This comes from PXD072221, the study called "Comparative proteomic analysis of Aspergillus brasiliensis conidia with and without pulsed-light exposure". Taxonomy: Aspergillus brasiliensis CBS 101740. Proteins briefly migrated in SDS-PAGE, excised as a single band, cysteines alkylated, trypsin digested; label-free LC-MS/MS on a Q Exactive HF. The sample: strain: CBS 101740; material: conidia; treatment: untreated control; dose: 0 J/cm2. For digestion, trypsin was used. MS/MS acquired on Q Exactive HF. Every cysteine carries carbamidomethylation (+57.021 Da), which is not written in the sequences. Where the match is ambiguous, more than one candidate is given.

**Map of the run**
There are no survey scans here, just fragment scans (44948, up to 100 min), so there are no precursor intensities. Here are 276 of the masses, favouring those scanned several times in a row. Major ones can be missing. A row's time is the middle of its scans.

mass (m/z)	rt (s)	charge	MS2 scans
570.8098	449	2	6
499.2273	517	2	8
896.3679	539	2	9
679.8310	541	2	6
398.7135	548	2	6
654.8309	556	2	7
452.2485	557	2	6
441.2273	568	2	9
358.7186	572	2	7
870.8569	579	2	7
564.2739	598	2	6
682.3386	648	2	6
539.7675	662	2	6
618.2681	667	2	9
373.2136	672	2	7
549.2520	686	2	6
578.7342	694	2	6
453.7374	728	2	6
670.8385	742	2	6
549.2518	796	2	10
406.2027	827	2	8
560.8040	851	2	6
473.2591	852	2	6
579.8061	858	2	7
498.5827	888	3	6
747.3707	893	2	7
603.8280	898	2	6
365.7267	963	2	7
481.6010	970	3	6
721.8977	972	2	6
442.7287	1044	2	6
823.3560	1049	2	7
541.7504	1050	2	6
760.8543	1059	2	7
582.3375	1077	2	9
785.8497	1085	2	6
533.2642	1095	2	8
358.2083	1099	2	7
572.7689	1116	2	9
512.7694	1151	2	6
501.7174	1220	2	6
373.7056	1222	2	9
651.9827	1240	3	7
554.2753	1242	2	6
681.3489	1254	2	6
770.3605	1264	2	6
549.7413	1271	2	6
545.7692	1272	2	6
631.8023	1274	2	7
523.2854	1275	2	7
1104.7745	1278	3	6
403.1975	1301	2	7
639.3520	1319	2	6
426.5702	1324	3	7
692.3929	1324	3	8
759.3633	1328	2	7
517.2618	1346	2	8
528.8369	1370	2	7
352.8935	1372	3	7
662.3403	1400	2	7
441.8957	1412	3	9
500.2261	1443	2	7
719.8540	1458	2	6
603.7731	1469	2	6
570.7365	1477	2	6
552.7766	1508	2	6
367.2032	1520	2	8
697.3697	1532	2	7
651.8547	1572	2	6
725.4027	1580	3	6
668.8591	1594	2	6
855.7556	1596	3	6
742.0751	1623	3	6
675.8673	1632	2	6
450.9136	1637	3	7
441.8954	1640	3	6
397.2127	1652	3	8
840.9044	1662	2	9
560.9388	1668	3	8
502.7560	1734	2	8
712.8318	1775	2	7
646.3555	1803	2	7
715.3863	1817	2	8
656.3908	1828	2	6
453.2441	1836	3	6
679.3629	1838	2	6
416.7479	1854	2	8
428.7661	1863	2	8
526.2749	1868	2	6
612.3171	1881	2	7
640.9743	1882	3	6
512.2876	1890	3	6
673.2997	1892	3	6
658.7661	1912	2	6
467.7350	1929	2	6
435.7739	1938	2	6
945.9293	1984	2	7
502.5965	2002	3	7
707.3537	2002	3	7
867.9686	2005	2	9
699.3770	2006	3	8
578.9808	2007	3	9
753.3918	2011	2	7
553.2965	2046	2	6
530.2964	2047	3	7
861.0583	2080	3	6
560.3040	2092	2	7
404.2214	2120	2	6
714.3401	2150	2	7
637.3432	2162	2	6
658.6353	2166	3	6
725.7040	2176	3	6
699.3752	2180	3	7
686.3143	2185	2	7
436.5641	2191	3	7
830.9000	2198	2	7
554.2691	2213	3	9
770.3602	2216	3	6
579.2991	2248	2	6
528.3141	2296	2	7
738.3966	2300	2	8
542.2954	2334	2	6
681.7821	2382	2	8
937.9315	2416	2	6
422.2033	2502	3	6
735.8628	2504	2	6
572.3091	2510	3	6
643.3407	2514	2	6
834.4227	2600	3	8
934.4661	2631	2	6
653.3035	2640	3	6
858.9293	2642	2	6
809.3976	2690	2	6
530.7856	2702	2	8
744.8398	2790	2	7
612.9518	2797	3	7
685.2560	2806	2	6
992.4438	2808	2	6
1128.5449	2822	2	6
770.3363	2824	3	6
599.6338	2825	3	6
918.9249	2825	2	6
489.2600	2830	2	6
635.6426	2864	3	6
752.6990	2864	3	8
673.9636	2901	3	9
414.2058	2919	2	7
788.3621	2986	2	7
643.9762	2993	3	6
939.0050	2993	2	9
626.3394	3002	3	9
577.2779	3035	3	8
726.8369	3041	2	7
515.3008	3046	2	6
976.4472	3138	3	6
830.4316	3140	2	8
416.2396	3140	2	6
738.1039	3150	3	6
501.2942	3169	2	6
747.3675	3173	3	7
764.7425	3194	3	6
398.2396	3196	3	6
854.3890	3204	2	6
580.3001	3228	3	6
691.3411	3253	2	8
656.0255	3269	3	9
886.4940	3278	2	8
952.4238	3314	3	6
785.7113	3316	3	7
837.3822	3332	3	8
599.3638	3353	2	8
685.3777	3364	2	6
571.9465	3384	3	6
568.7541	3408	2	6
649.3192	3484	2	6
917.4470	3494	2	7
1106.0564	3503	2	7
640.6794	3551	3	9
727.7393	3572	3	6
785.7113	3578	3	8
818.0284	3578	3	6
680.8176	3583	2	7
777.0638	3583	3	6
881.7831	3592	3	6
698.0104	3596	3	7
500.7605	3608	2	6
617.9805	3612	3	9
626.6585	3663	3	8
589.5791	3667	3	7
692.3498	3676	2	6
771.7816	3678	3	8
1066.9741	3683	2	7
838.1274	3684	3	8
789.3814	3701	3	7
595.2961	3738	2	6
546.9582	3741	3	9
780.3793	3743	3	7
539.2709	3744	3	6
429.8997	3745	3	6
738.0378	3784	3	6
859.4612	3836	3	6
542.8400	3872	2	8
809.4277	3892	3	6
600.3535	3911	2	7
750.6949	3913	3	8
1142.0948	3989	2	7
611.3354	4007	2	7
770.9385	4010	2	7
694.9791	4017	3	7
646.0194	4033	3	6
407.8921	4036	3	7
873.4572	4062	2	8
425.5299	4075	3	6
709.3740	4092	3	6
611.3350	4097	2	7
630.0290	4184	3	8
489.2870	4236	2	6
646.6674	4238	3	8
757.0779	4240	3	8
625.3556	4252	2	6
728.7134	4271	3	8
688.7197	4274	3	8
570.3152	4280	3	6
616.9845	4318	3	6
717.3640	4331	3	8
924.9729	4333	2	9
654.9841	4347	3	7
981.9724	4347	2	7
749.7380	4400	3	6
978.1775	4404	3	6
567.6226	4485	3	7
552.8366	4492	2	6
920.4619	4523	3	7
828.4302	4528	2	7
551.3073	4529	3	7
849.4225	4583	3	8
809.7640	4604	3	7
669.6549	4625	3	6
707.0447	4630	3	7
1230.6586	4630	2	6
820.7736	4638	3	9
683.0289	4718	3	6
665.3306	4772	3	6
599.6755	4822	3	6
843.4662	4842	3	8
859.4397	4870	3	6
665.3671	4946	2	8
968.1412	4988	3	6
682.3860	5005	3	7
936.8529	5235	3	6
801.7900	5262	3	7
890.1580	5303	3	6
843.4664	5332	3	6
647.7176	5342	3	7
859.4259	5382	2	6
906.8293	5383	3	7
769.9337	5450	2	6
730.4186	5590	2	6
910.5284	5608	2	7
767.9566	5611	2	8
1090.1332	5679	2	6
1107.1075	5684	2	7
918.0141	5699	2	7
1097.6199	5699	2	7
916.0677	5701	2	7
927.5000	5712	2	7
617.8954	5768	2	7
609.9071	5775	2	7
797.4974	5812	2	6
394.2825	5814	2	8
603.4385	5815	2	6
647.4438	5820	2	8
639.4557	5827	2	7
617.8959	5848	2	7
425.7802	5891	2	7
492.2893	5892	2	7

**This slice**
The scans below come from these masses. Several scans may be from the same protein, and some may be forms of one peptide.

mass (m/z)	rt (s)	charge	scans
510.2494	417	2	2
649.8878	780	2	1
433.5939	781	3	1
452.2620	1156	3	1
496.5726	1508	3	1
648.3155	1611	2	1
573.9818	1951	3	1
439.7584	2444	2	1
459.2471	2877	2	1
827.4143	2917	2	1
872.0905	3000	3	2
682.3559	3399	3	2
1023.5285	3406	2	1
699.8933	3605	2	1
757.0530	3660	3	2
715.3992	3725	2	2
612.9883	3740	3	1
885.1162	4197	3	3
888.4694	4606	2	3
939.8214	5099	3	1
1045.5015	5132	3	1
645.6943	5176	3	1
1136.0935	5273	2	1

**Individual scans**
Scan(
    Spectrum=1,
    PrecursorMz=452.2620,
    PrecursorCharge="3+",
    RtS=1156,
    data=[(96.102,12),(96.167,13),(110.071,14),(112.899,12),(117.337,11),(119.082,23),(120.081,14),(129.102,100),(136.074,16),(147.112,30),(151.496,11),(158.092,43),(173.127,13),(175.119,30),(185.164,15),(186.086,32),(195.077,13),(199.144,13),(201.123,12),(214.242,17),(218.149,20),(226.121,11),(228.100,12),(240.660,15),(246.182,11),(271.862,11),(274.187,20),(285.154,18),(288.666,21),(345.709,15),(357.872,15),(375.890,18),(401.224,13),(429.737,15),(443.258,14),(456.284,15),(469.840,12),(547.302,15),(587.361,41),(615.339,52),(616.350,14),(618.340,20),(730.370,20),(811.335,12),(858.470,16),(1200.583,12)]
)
Assignments: 147.11 [y1] | 246.18 [y2] | 615.34 [y7] | 730.37 [y8] | 858.47 [y9] | 429.74 [y9(2+)] | 186.09 [b2] | 285.15 [b3] | 129.10 [y1-H2O] | 443.26 [y5-H2O] | 158.09 [a2] | 456.28 [int(VIKD)]
Best match: NAVVIKDPGSGAVK
Conf.: 0.99

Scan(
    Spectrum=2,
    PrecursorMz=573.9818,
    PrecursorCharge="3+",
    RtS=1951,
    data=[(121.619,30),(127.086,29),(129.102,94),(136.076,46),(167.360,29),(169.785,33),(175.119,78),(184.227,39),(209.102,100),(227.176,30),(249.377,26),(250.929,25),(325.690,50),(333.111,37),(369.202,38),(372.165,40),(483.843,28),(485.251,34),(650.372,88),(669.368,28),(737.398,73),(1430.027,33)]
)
Assignments: 175.12 [y1] | 650.37 [y6] | 325.69 [y6(2+)] | 737.40 [y7] | 369.20 [y7(2+)] | 209.10 [b2] | 372.17 [b3] | 485.25 [b4] | 669.37 [b6] | 227.18 [int(LL)] | 136.08 [imm. Y]
Best match: AHYLLAASGVSPGHALR
Conf.: 0.90

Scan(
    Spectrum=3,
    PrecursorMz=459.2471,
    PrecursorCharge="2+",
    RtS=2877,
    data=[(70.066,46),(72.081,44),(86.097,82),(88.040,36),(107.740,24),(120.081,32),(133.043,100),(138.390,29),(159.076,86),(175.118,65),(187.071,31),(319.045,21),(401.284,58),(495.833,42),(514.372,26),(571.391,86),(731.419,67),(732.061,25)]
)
Assignments: 175.12 [y1] | 401.28 [y3] | 514.37 [y4] | 571.39 [y5] | 731.42 [y6] | 187.07 [b2] | 88.04 [a1] | 159.08 [a2] | 86.10 [imm. L/I] | 133.04 [imm. C(cam)]
Best match: DACGLLLR
Conf.: 0.99

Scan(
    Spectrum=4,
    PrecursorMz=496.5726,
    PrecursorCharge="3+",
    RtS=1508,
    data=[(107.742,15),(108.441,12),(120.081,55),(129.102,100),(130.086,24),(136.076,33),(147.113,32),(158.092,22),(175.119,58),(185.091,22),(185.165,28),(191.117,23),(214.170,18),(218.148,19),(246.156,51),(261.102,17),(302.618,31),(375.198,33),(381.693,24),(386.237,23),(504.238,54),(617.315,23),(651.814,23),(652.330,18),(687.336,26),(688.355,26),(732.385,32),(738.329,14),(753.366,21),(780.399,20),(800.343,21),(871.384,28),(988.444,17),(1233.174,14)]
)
Assignments: 175.12 [y1] | 246.16 [y2] | 375.20 [y3] | 504.24 [y4] | 617.32 [y5] | 688.36 [y6] | 651.81 [y11(2+)] | 687.34 [y12(2+)] | 800.34 [b7] | 871.38 [b8] | 158.09 [a2]
Best match: NAEREAEALEEAR
Conf.: 0.99

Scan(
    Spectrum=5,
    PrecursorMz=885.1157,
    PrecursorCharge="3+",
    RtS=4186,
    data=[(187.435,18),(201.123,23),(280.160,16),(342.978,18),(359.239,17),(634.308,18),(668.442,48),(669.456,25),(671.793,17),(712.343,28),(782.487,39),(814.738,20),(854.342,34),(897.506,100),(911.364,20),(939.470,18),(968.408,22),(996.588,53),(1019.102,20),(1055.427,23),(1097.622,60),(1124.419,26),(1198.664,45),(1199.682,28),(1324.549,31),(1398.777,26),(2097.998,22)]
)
Assignments: 359.24 [y3] | 668.44 [y6] | 782.49 [y7] | 897.51 [y8] | 996.59 [y9] | 1097.62 [y10] | 1198.66 [y11] | 1398.78 [y13] | 854.34 [b7] | 911.36 [b8] | 968.41 [b9] | 1055.43 [b10] | 671.79 [b13(2+)] | 1324.55 [b13-H2O] | 201.12 [int(SL)]
Best match: TDEHELEGGSSLSLTTVDNPVILAR
Conf.: 0.99

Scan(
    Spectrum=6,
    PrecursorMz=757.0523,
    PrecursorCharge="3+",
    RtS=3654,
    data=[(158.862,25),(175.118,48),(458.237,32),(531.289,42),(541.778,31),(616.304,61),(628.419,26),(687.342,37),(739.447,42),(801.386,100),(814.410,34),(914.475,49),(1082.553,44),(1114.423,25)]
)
Assignments: 175.12 [y1] | 458.24 [y4] | 616.30 [y6] | 687.34 [y7] | 801.39 [y8] | 914.48 [y9] | 1082.55 [y11] | 541.78 [y11(2+)]
Best match: ITYPDSIVSPNPALNASAPADR
Conf.: 0.90

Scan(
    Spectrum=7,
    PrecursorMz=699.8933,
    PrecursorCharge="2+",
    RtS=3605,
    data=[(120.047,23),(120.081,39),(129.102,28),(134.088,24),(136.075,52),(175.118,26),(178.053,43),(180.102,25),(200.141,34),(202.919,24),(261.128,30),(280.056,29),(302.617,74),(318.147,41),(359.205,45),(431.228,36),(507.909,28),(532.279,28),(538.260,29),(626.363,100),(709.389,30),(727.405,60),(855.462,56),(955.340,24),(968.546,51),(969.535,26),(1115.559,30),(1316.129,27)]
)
Assignments: 175.12 [y1] | 359.21 [y3] | 626.36 [y6] | 727.41 [y7] | 855.46 [y8] | 968.55 [y9] | 431.23 [b4] | 709.39 [y7-H2O] | 318.15 [int(GLM(ox))]
Best match: IGLM(ox)IQTPGLPSR
Conf.: 0.99

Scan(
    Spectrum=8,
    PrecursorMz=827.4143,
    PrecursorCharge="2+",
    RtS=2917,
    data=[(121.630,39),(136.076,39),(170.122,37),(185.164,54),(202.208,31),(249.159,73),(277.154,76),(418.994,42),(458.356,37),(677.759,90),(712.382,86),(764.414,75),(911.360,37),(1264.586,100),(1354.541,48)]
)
Assignments: 764.41 [y7] | 1264.59 [y12] | 277.15 [b2] | 249.16 [a2] | 136.08 [imm. Y]
Best match: IYIGGEQEAFTAQAR
Conf.: 0.60

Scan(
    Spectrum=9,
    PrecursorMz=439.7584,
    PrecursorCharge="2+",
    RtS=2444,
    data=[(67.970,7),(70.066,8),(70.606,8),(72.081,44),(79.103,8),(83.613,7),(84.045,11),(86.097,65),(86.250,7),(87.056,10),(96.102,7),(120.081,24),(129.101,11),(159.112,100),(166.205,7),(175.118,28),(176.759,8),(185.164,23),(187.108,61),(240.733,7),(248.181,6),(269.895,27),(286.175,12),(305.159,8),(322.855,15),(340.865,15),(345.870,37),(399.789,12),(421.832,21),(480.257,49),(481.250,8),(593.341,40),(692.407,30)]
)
Assignments: 175.12 [y1] | 480.26 [y4] | 593.34 [y5] | 692.41 [y6] | 187.11 [b2] | 286.18 [b3] | 305.16 [y2-NH3] | 159.11 [a2] | 72.08 [imm. V] | 86.10 [imm. L/I] | 120.08 [imm. F]
Best match: SVVISAFR
Conf.: 0.99

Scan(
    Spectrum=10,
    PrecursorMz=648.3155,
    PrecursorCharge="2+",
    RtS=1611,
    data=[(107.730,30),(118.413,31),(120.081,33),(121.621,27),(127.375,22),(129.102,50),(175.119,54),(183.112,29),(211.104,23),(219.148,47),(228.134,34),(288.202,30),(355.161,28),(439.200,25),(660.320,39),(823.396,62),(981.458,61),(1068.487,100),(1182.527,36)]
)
Assignments: 175.12 [y1] | 288.20 [y2] | 660.32 [y5] | 823.40 [y6] | 981.46 [y8] | 1068.49 [y9] | 1182.53 [y10] | 228.13 [b2] | 211.10 [b2-NH3] | 355.16 [b4-NH3]
Best match: LNSGTYENEIR
Conf.: 0.99

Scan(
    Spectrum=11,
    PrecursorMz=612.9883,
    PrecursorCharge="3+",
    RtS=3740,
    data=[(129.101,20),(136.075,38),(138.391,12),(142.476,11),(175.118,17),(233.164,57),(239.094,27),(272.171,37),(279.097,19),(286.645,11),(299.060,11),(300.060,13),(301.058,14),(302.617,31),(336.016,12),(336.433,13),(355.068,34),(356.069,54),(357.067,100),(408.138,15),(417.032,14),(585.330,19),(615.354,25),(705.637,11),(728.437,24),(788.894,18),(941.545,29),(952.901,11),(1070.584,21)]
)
Assignments: 175.12 [y1] | 272.17 [y2] | 615.35 [y5] | 728.44 [y6] | 941.55 [y8] | 1070.58 [y9] | 585.33 [y10(2+)] | 788.89 [y13(2+)] | 233.16 [a2] | 408.14 [int(YDE)] | 136.08 [imm. Y]
Best match: LFYDEVENVITKNPR
Conf.: 0.99

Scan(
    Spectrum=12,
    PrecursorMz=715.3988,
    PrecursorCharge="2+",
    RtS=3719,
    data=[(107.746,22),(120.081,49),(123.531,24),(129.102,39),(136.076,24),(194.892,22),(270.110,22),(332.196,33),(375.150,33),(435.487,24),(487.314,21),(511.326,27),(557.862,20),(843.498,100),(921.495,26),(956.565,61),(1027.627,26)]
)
Assignments: 487.31 [y4] | 843.50 [y8] | 956.57 [y9] | 1027.63 [y10] | 129.10 [y1-H2O] | 375.15 [int(SSEA)]
Best match: VSSEALGAVEQIVK
Conf.: 0.90

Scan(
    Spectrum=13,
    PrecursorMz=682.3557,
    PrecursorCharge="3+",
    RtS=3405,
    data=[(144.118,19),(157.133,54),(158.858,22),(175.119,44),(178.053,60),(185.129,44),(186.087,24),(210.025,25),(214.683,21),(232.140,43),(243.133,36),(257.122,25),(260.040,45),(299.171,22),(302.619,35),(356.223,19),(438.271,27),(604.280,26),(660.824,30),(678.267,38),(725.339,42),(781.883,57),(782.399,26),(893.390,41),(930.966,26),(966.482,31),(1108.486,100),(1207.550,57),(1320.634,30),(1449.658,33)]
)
Assignments: 175.12 [y1] | 232.14 [y2] | 678.27 [y6] | 893.39 [y8] | 1108.49 [y10] | 1207.55 [y11] | 604.28 [y11(2+)] | 1320.63 [y12] | 660.82 [y12(2+)] | 1449.66 [y13] | 725.34 [y13(2+)] | 781.88 [y14(2+)] | 930.97 [y17(2+)] | 966.48 [y18(2+)] | 185.13 [b2] | 157.13 [a2] | 186.09 [int(GQ)] | 243.13 [int(LE)] | 257.12 [int(AGQ)] | 299.17 [int(GQL)]
Best match: IAGQLLEIVSQSKDESDGR
Conf.: 0.99

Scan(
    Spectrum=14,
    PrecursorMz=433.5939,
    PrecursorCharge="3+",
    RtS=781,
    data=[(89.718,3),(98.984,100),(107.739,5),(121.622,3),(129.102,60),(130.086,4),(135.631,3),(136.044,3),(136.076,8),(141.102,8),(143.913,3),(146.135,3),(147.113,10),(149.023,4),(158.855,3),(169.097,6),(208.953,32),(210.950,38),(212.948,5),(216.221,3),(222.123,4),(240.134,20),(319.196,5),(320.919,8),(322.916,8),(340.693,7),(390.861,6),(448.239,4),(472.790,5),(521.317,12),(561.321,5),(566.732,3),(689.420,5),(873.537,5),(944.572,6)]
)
Assignments: 147.11 [y1] | 319.20 [y3] | 448.24 [y4] | 561.32 [y5] | 689.42 [y6] | 873.54 [y8] | 944.57 [y9] | 472.79 [y9(2+)] | 521.32 [y10(2+)] | 129.10 [y1-H2O] | 130.09 [y1-NH3] | 240.13 [b2-H2O] | 169.10 [b3-H2O(2+)]
Best match: EKPAALKLETAK
Conf.: 0.99

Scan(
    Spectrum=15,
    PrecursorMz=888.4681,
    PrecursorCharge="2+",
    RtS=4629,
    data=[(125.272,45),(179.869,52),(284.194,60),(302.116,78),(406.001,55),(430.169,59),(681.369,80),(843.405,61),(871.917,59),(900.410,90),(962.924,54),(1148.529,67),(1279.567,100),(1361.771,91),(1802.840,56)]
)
Assignments: 843.41 [y8] | 900.41 [y9] | 1148.53 [y11] | 1279.57 [y12]
Best match: VILGLMTFGPNEAEGAR via the M+1 peak
Conf.: 0.90

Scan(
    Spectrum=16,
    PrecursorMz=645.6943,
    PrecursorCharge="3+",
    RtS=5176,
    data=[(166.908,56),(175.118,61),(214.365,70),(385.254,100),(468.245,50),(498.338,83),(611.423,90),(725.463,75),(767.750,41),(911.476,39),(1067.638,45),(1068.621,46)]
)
Assignments: 175.12 [y1] | 385.25 [y3] | 498.34 [y4] | 611.42 [y5] | 725.46 [y6] | 468.25 [int(PALDA)]
Best match: WTPALDAINDLNILPLR
Conf.: 0.90

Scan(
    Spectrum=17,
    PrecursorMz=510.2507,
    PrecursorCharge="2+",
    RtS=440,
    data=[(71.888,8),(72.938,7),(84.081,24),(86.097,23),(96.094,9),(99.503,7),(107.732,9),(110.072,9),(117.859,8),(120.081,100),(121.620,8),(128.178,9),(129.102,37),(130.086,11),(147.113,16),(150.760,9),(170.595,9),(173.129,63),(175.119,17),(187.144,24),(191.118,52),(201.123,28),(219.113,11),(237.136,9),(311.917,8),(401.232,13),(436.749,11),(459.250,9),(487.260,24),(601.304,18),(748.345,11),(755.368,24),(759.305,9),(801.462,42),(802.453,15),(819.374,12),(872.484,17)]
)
Assignments: 175.12 [y1] | 487.26 [y4] | 601.30 [y5] | 748.35 [y6] | 819.37 [y7] | 201.12 [b2] | 173.13 [a2] | 86.10 [imm. L/I]
Best match: SLAM(ox)NPNTR
Conf.: 0.99

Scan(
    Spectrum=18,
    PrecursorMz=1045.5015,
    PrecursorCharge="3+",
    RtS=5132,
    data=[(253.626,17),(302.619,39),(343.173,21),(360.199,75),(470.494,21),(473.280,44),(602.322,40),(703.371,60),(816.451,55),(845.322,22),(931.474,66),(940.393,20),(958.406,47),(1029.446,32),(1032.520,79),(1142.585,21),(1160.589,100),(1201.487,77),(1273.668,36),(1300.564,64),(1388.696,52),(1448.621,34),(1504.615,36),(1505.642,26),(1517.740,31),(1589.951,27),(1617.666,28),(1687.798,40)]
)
Assignments: 360.20 [y3] | 473.28 [y4] | 602.32 [y5] | 703.37 [y6] | 816.45 [y7] | 931.47 [y8] | 1032.52 [y9] | 1160.59 [y10] | 1273.67 [y11] | 1388.70 [y12] | 1517.74 [y13] | 845.32 [b7] | 958.41 [b8] | 1029.45 [b9] | 1201.49 [b11] | 1300.56 [b12] | 343.17 [y3-NH3] | 1142.59 [y10-H2O] | 940.39 [b8-H2O]
Best match: EDDRAEEIAGDVFGLEDIQTDITEIGQR
Conf.: 0.99

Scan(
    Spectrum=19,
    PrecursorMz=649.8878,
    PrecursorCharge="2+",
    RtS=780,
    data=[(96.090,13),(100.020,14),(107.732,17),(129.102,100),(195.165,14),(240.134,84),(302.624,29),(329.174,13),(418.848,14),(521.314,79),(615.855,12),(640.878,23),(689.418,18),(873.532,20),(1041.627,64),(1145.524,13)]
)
Same neutral mass as scan 14, in a different charge state and at about the same time. Shared peaks include that scan's y6, y8 and y10(2+).
Assignments: 689.42 [y6] | 873.53 [y8] | 1041.63 [y10] | 521.31 [y10(2+)] | 129.10 [y1-H2O] | 240.13 [b2-H2O] | 640.88 [parent-H2O(2+)]
Best match: EKPAALKLETAK
Conf.: 0.90

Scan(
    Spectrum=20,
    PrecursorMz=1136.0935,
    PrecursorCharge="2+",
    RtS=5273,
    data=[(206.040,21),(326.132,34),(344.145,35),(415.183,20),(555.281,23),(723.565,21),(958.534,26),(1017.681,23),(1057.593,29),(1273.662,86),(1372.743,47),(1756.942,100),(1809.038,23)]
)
Assignments: 958.53 [y9] | 1057.59 [y10] | 1273.66 [y12] | 1372.74 [y13] | 1756.94 [y16] | 344.15 [b3] | 326.13 [b3-H2O]
Best match: EVDVAPTWVSEVTAELGAQLR via the M+1 peak
Conf.: 0.90

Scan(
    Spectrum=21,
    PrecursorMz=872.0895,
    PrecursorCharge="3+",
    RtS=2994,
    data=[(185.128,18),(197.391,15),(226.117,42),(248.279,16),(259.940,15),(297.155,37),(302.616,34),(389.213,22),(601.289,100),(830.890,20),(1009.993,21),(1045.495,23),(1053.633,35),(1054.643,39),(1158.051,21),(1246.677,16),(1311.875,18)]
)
Assignments: 389.21 [y3] | 601.29 [y5] | 830.89 [y14(2+)] | 1009.99 [y18(2+)] | 1045.50 [y19(2+)] | 1158.05 [y21(2+)] | 185.13 [b2] | 226.12 [int(PQ)] | 297.16 [int(PQA)]
Best match: ALDPQASVATPLKEQDSFDPDNQK
Conf.: 0.90

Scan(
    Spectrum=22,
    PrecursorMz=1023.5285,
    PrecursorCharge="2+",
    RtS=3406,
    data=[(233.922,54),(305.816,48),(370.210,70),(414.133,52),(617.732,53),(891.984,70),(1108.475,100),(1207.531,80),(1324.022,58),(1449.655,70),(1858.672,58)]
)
Assignments: 1108.48 [y10] | 1207.53 [y11] | 1449.66 [y13] | 370.21 [b4]
Best match: IAGQLLEIVSQSKDESDGR via the M+1 peak
Conf.: 0.40

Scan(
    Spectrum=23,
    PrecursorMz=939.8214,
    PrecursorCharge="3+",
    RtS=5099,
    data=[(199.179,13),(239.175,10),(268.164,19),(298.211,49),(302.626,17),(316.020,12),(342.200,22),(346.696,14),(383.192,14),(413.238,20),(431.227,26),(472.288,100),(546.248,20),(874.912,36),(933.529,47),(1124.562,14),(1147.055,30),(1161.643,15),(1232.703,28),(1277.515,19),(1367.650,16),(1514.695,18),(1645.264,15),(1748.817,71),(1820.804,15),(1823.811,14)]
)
Assignments: 472.29 [y4] | 1124.56 [y10] | 1367.65 [y12] | 1514.70 [y13] | 1748.82 [y15] | 874.91 [y15(2+)] | 298.21 [b3] | 268.16 [int(PVA)] | 342.20 [int(LID)] | 383.19 [int(DPVA)] | 413.24 [int(ALID)] | 431.23 [int(PVAY)]
Best match: LALIDPVAYIPHFQDYLSSSDPSIR
Conf.: 0.90

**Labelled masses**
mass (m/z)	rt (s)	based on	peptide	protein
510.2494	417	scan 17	SLAM(ox)NPNTR	TATA-binding protein interacting (TIP20) domain-containing protein (A0A1L9V0S9)
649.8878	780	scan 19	EKPAALKLETAK	MIF4G domain-containing protein (A0A1L9UJ41)
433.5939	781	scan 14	EKPAALKLETAK	MIF4G domain-containing protein (A0A1L9UJ41)
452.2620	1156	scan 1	NAVVIKDPGSGAVK	MIF4G domain-containing protein (A0A1L9UJ41)
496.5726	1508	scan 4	NAEREAEALEEAR	MIF4G domain-containing protein (A0A1L9UJ41)
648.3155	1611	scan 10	LNSGTYENEIR	Nuclear pore protein (A0A1L9UYV9)
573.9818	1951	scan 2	AHYLLAASGVSPGHALR	Nuclear pore protein (A0A1L9UYV9)
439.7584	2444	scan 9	SVVISAFR	TATA-binding protein interacting (TIP20) domain-containing protein (A0A1L9V0S9)
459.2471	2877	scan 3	DACGLLLR	Nuclear pore protein (A0A1L9UYV9)
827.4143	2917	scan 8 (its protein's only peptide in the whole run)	IYIGGEQEAFTAQAR (uncertain)	NADP-dependent oxidoreductase domain-containing protein (A0A1L9UPB6), if the peptide is right (rests on one peptide)
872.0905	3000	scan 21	ALDPQASVATPLKEQDSFDPDNQK	Nuclear pore protein (A0A1L9UYV9)
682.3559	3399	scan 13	IAGQLLEIVSQSKDESDGR	MIF4G domain-containing protein (A0A1L9UJ41)
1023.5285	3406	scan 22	IAGQLLEIVSQSKDESDGR via the M+1 peak (only a guess)	MIF4G domain-containing protein (A0A1L9UJ41), if the peptide is right
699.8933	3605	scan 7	IGLM(ox)IQTPGLPSR	MIF4G domain-containing protein (A0A1L9UJ41)
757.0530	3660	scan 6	ITYPDSIVSPNPALNASAPADR	MIF4G domain-containing protein (A0A1L9UJ41)
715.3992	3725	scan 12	VSSEALGAVEQIVK	TATA-binding protein interacting (TIP20) domain-containing protein (A0A1L9V0S9)
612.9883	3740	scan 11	LFYDEVENVITKNPR	Nuclear pore protein (A0A1L9UYV9)
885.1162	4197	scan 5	TDEHELEGGSSLSLTTVDNPVILAR	Nuclear pore protein (A0A1L9UYV9)
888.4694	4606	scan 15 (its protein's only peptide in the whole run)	VILGLMTFGPNEAEGAR via the M+1 peak	NADP-dependent oxidoreductase domain-containing protein (A0A1L9UPB6) (rests on one peptide)
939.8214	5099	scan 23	LALIDPVAYIPHFQDYLSSSDPSIR	TATA-binding protein interacting (TIP20) domain-containing protein (A0A1L9V0S9)
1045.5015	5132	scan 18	EDDRAEEIAGDVFGLEDIQTDITEIGQR	Nuclear pore protein (A0A1L9UYV9)
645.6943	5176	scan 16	WTPALDAINDLNILPLR	Nuclear pore protein (A0A1L9UYV9)
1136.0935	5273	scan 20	EVDVAPTWVSEVTAELGAQLR via the M+1 peak	TATA-binding protein interacting (TIP20) domain-containing protein (A0A1L9V0S9)

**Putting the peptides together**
- Scans 1, 4, 6, 7, 13, 14 and 19: 6 peptides of MIF4G domain-containing protein (ASPBRDRAFT_195873, A0A1L9UJ41). These scans cover residues 548-561, 771-783, 844-855, 881-902, 1129-1147 and 1323-1335 of its 1542 residues. Scan 22 may belong here too.
- Scans 2, 3, 5, 10, 11, 16, 18 and 21: 8 peptides of Nuclear pore protein (ASPBRDRAFT_35918, A0A1L9UYV9). These scans cover residues 136-152, 156-179, 420-434, 587-614, 847-871, 893-900, 913-929 and 973-983 of its 1026 residues.
- Scans 9, 12, 17, 20 and 23: 5 peptides of TATA-binding protein interacting (TIP20) domain-containing protein (ASPBRDRAFT_111874, A0A1L9V0S9). These scans cover residues 353-366, 467-487, 503-511 and 771-803 of its 1035 residues.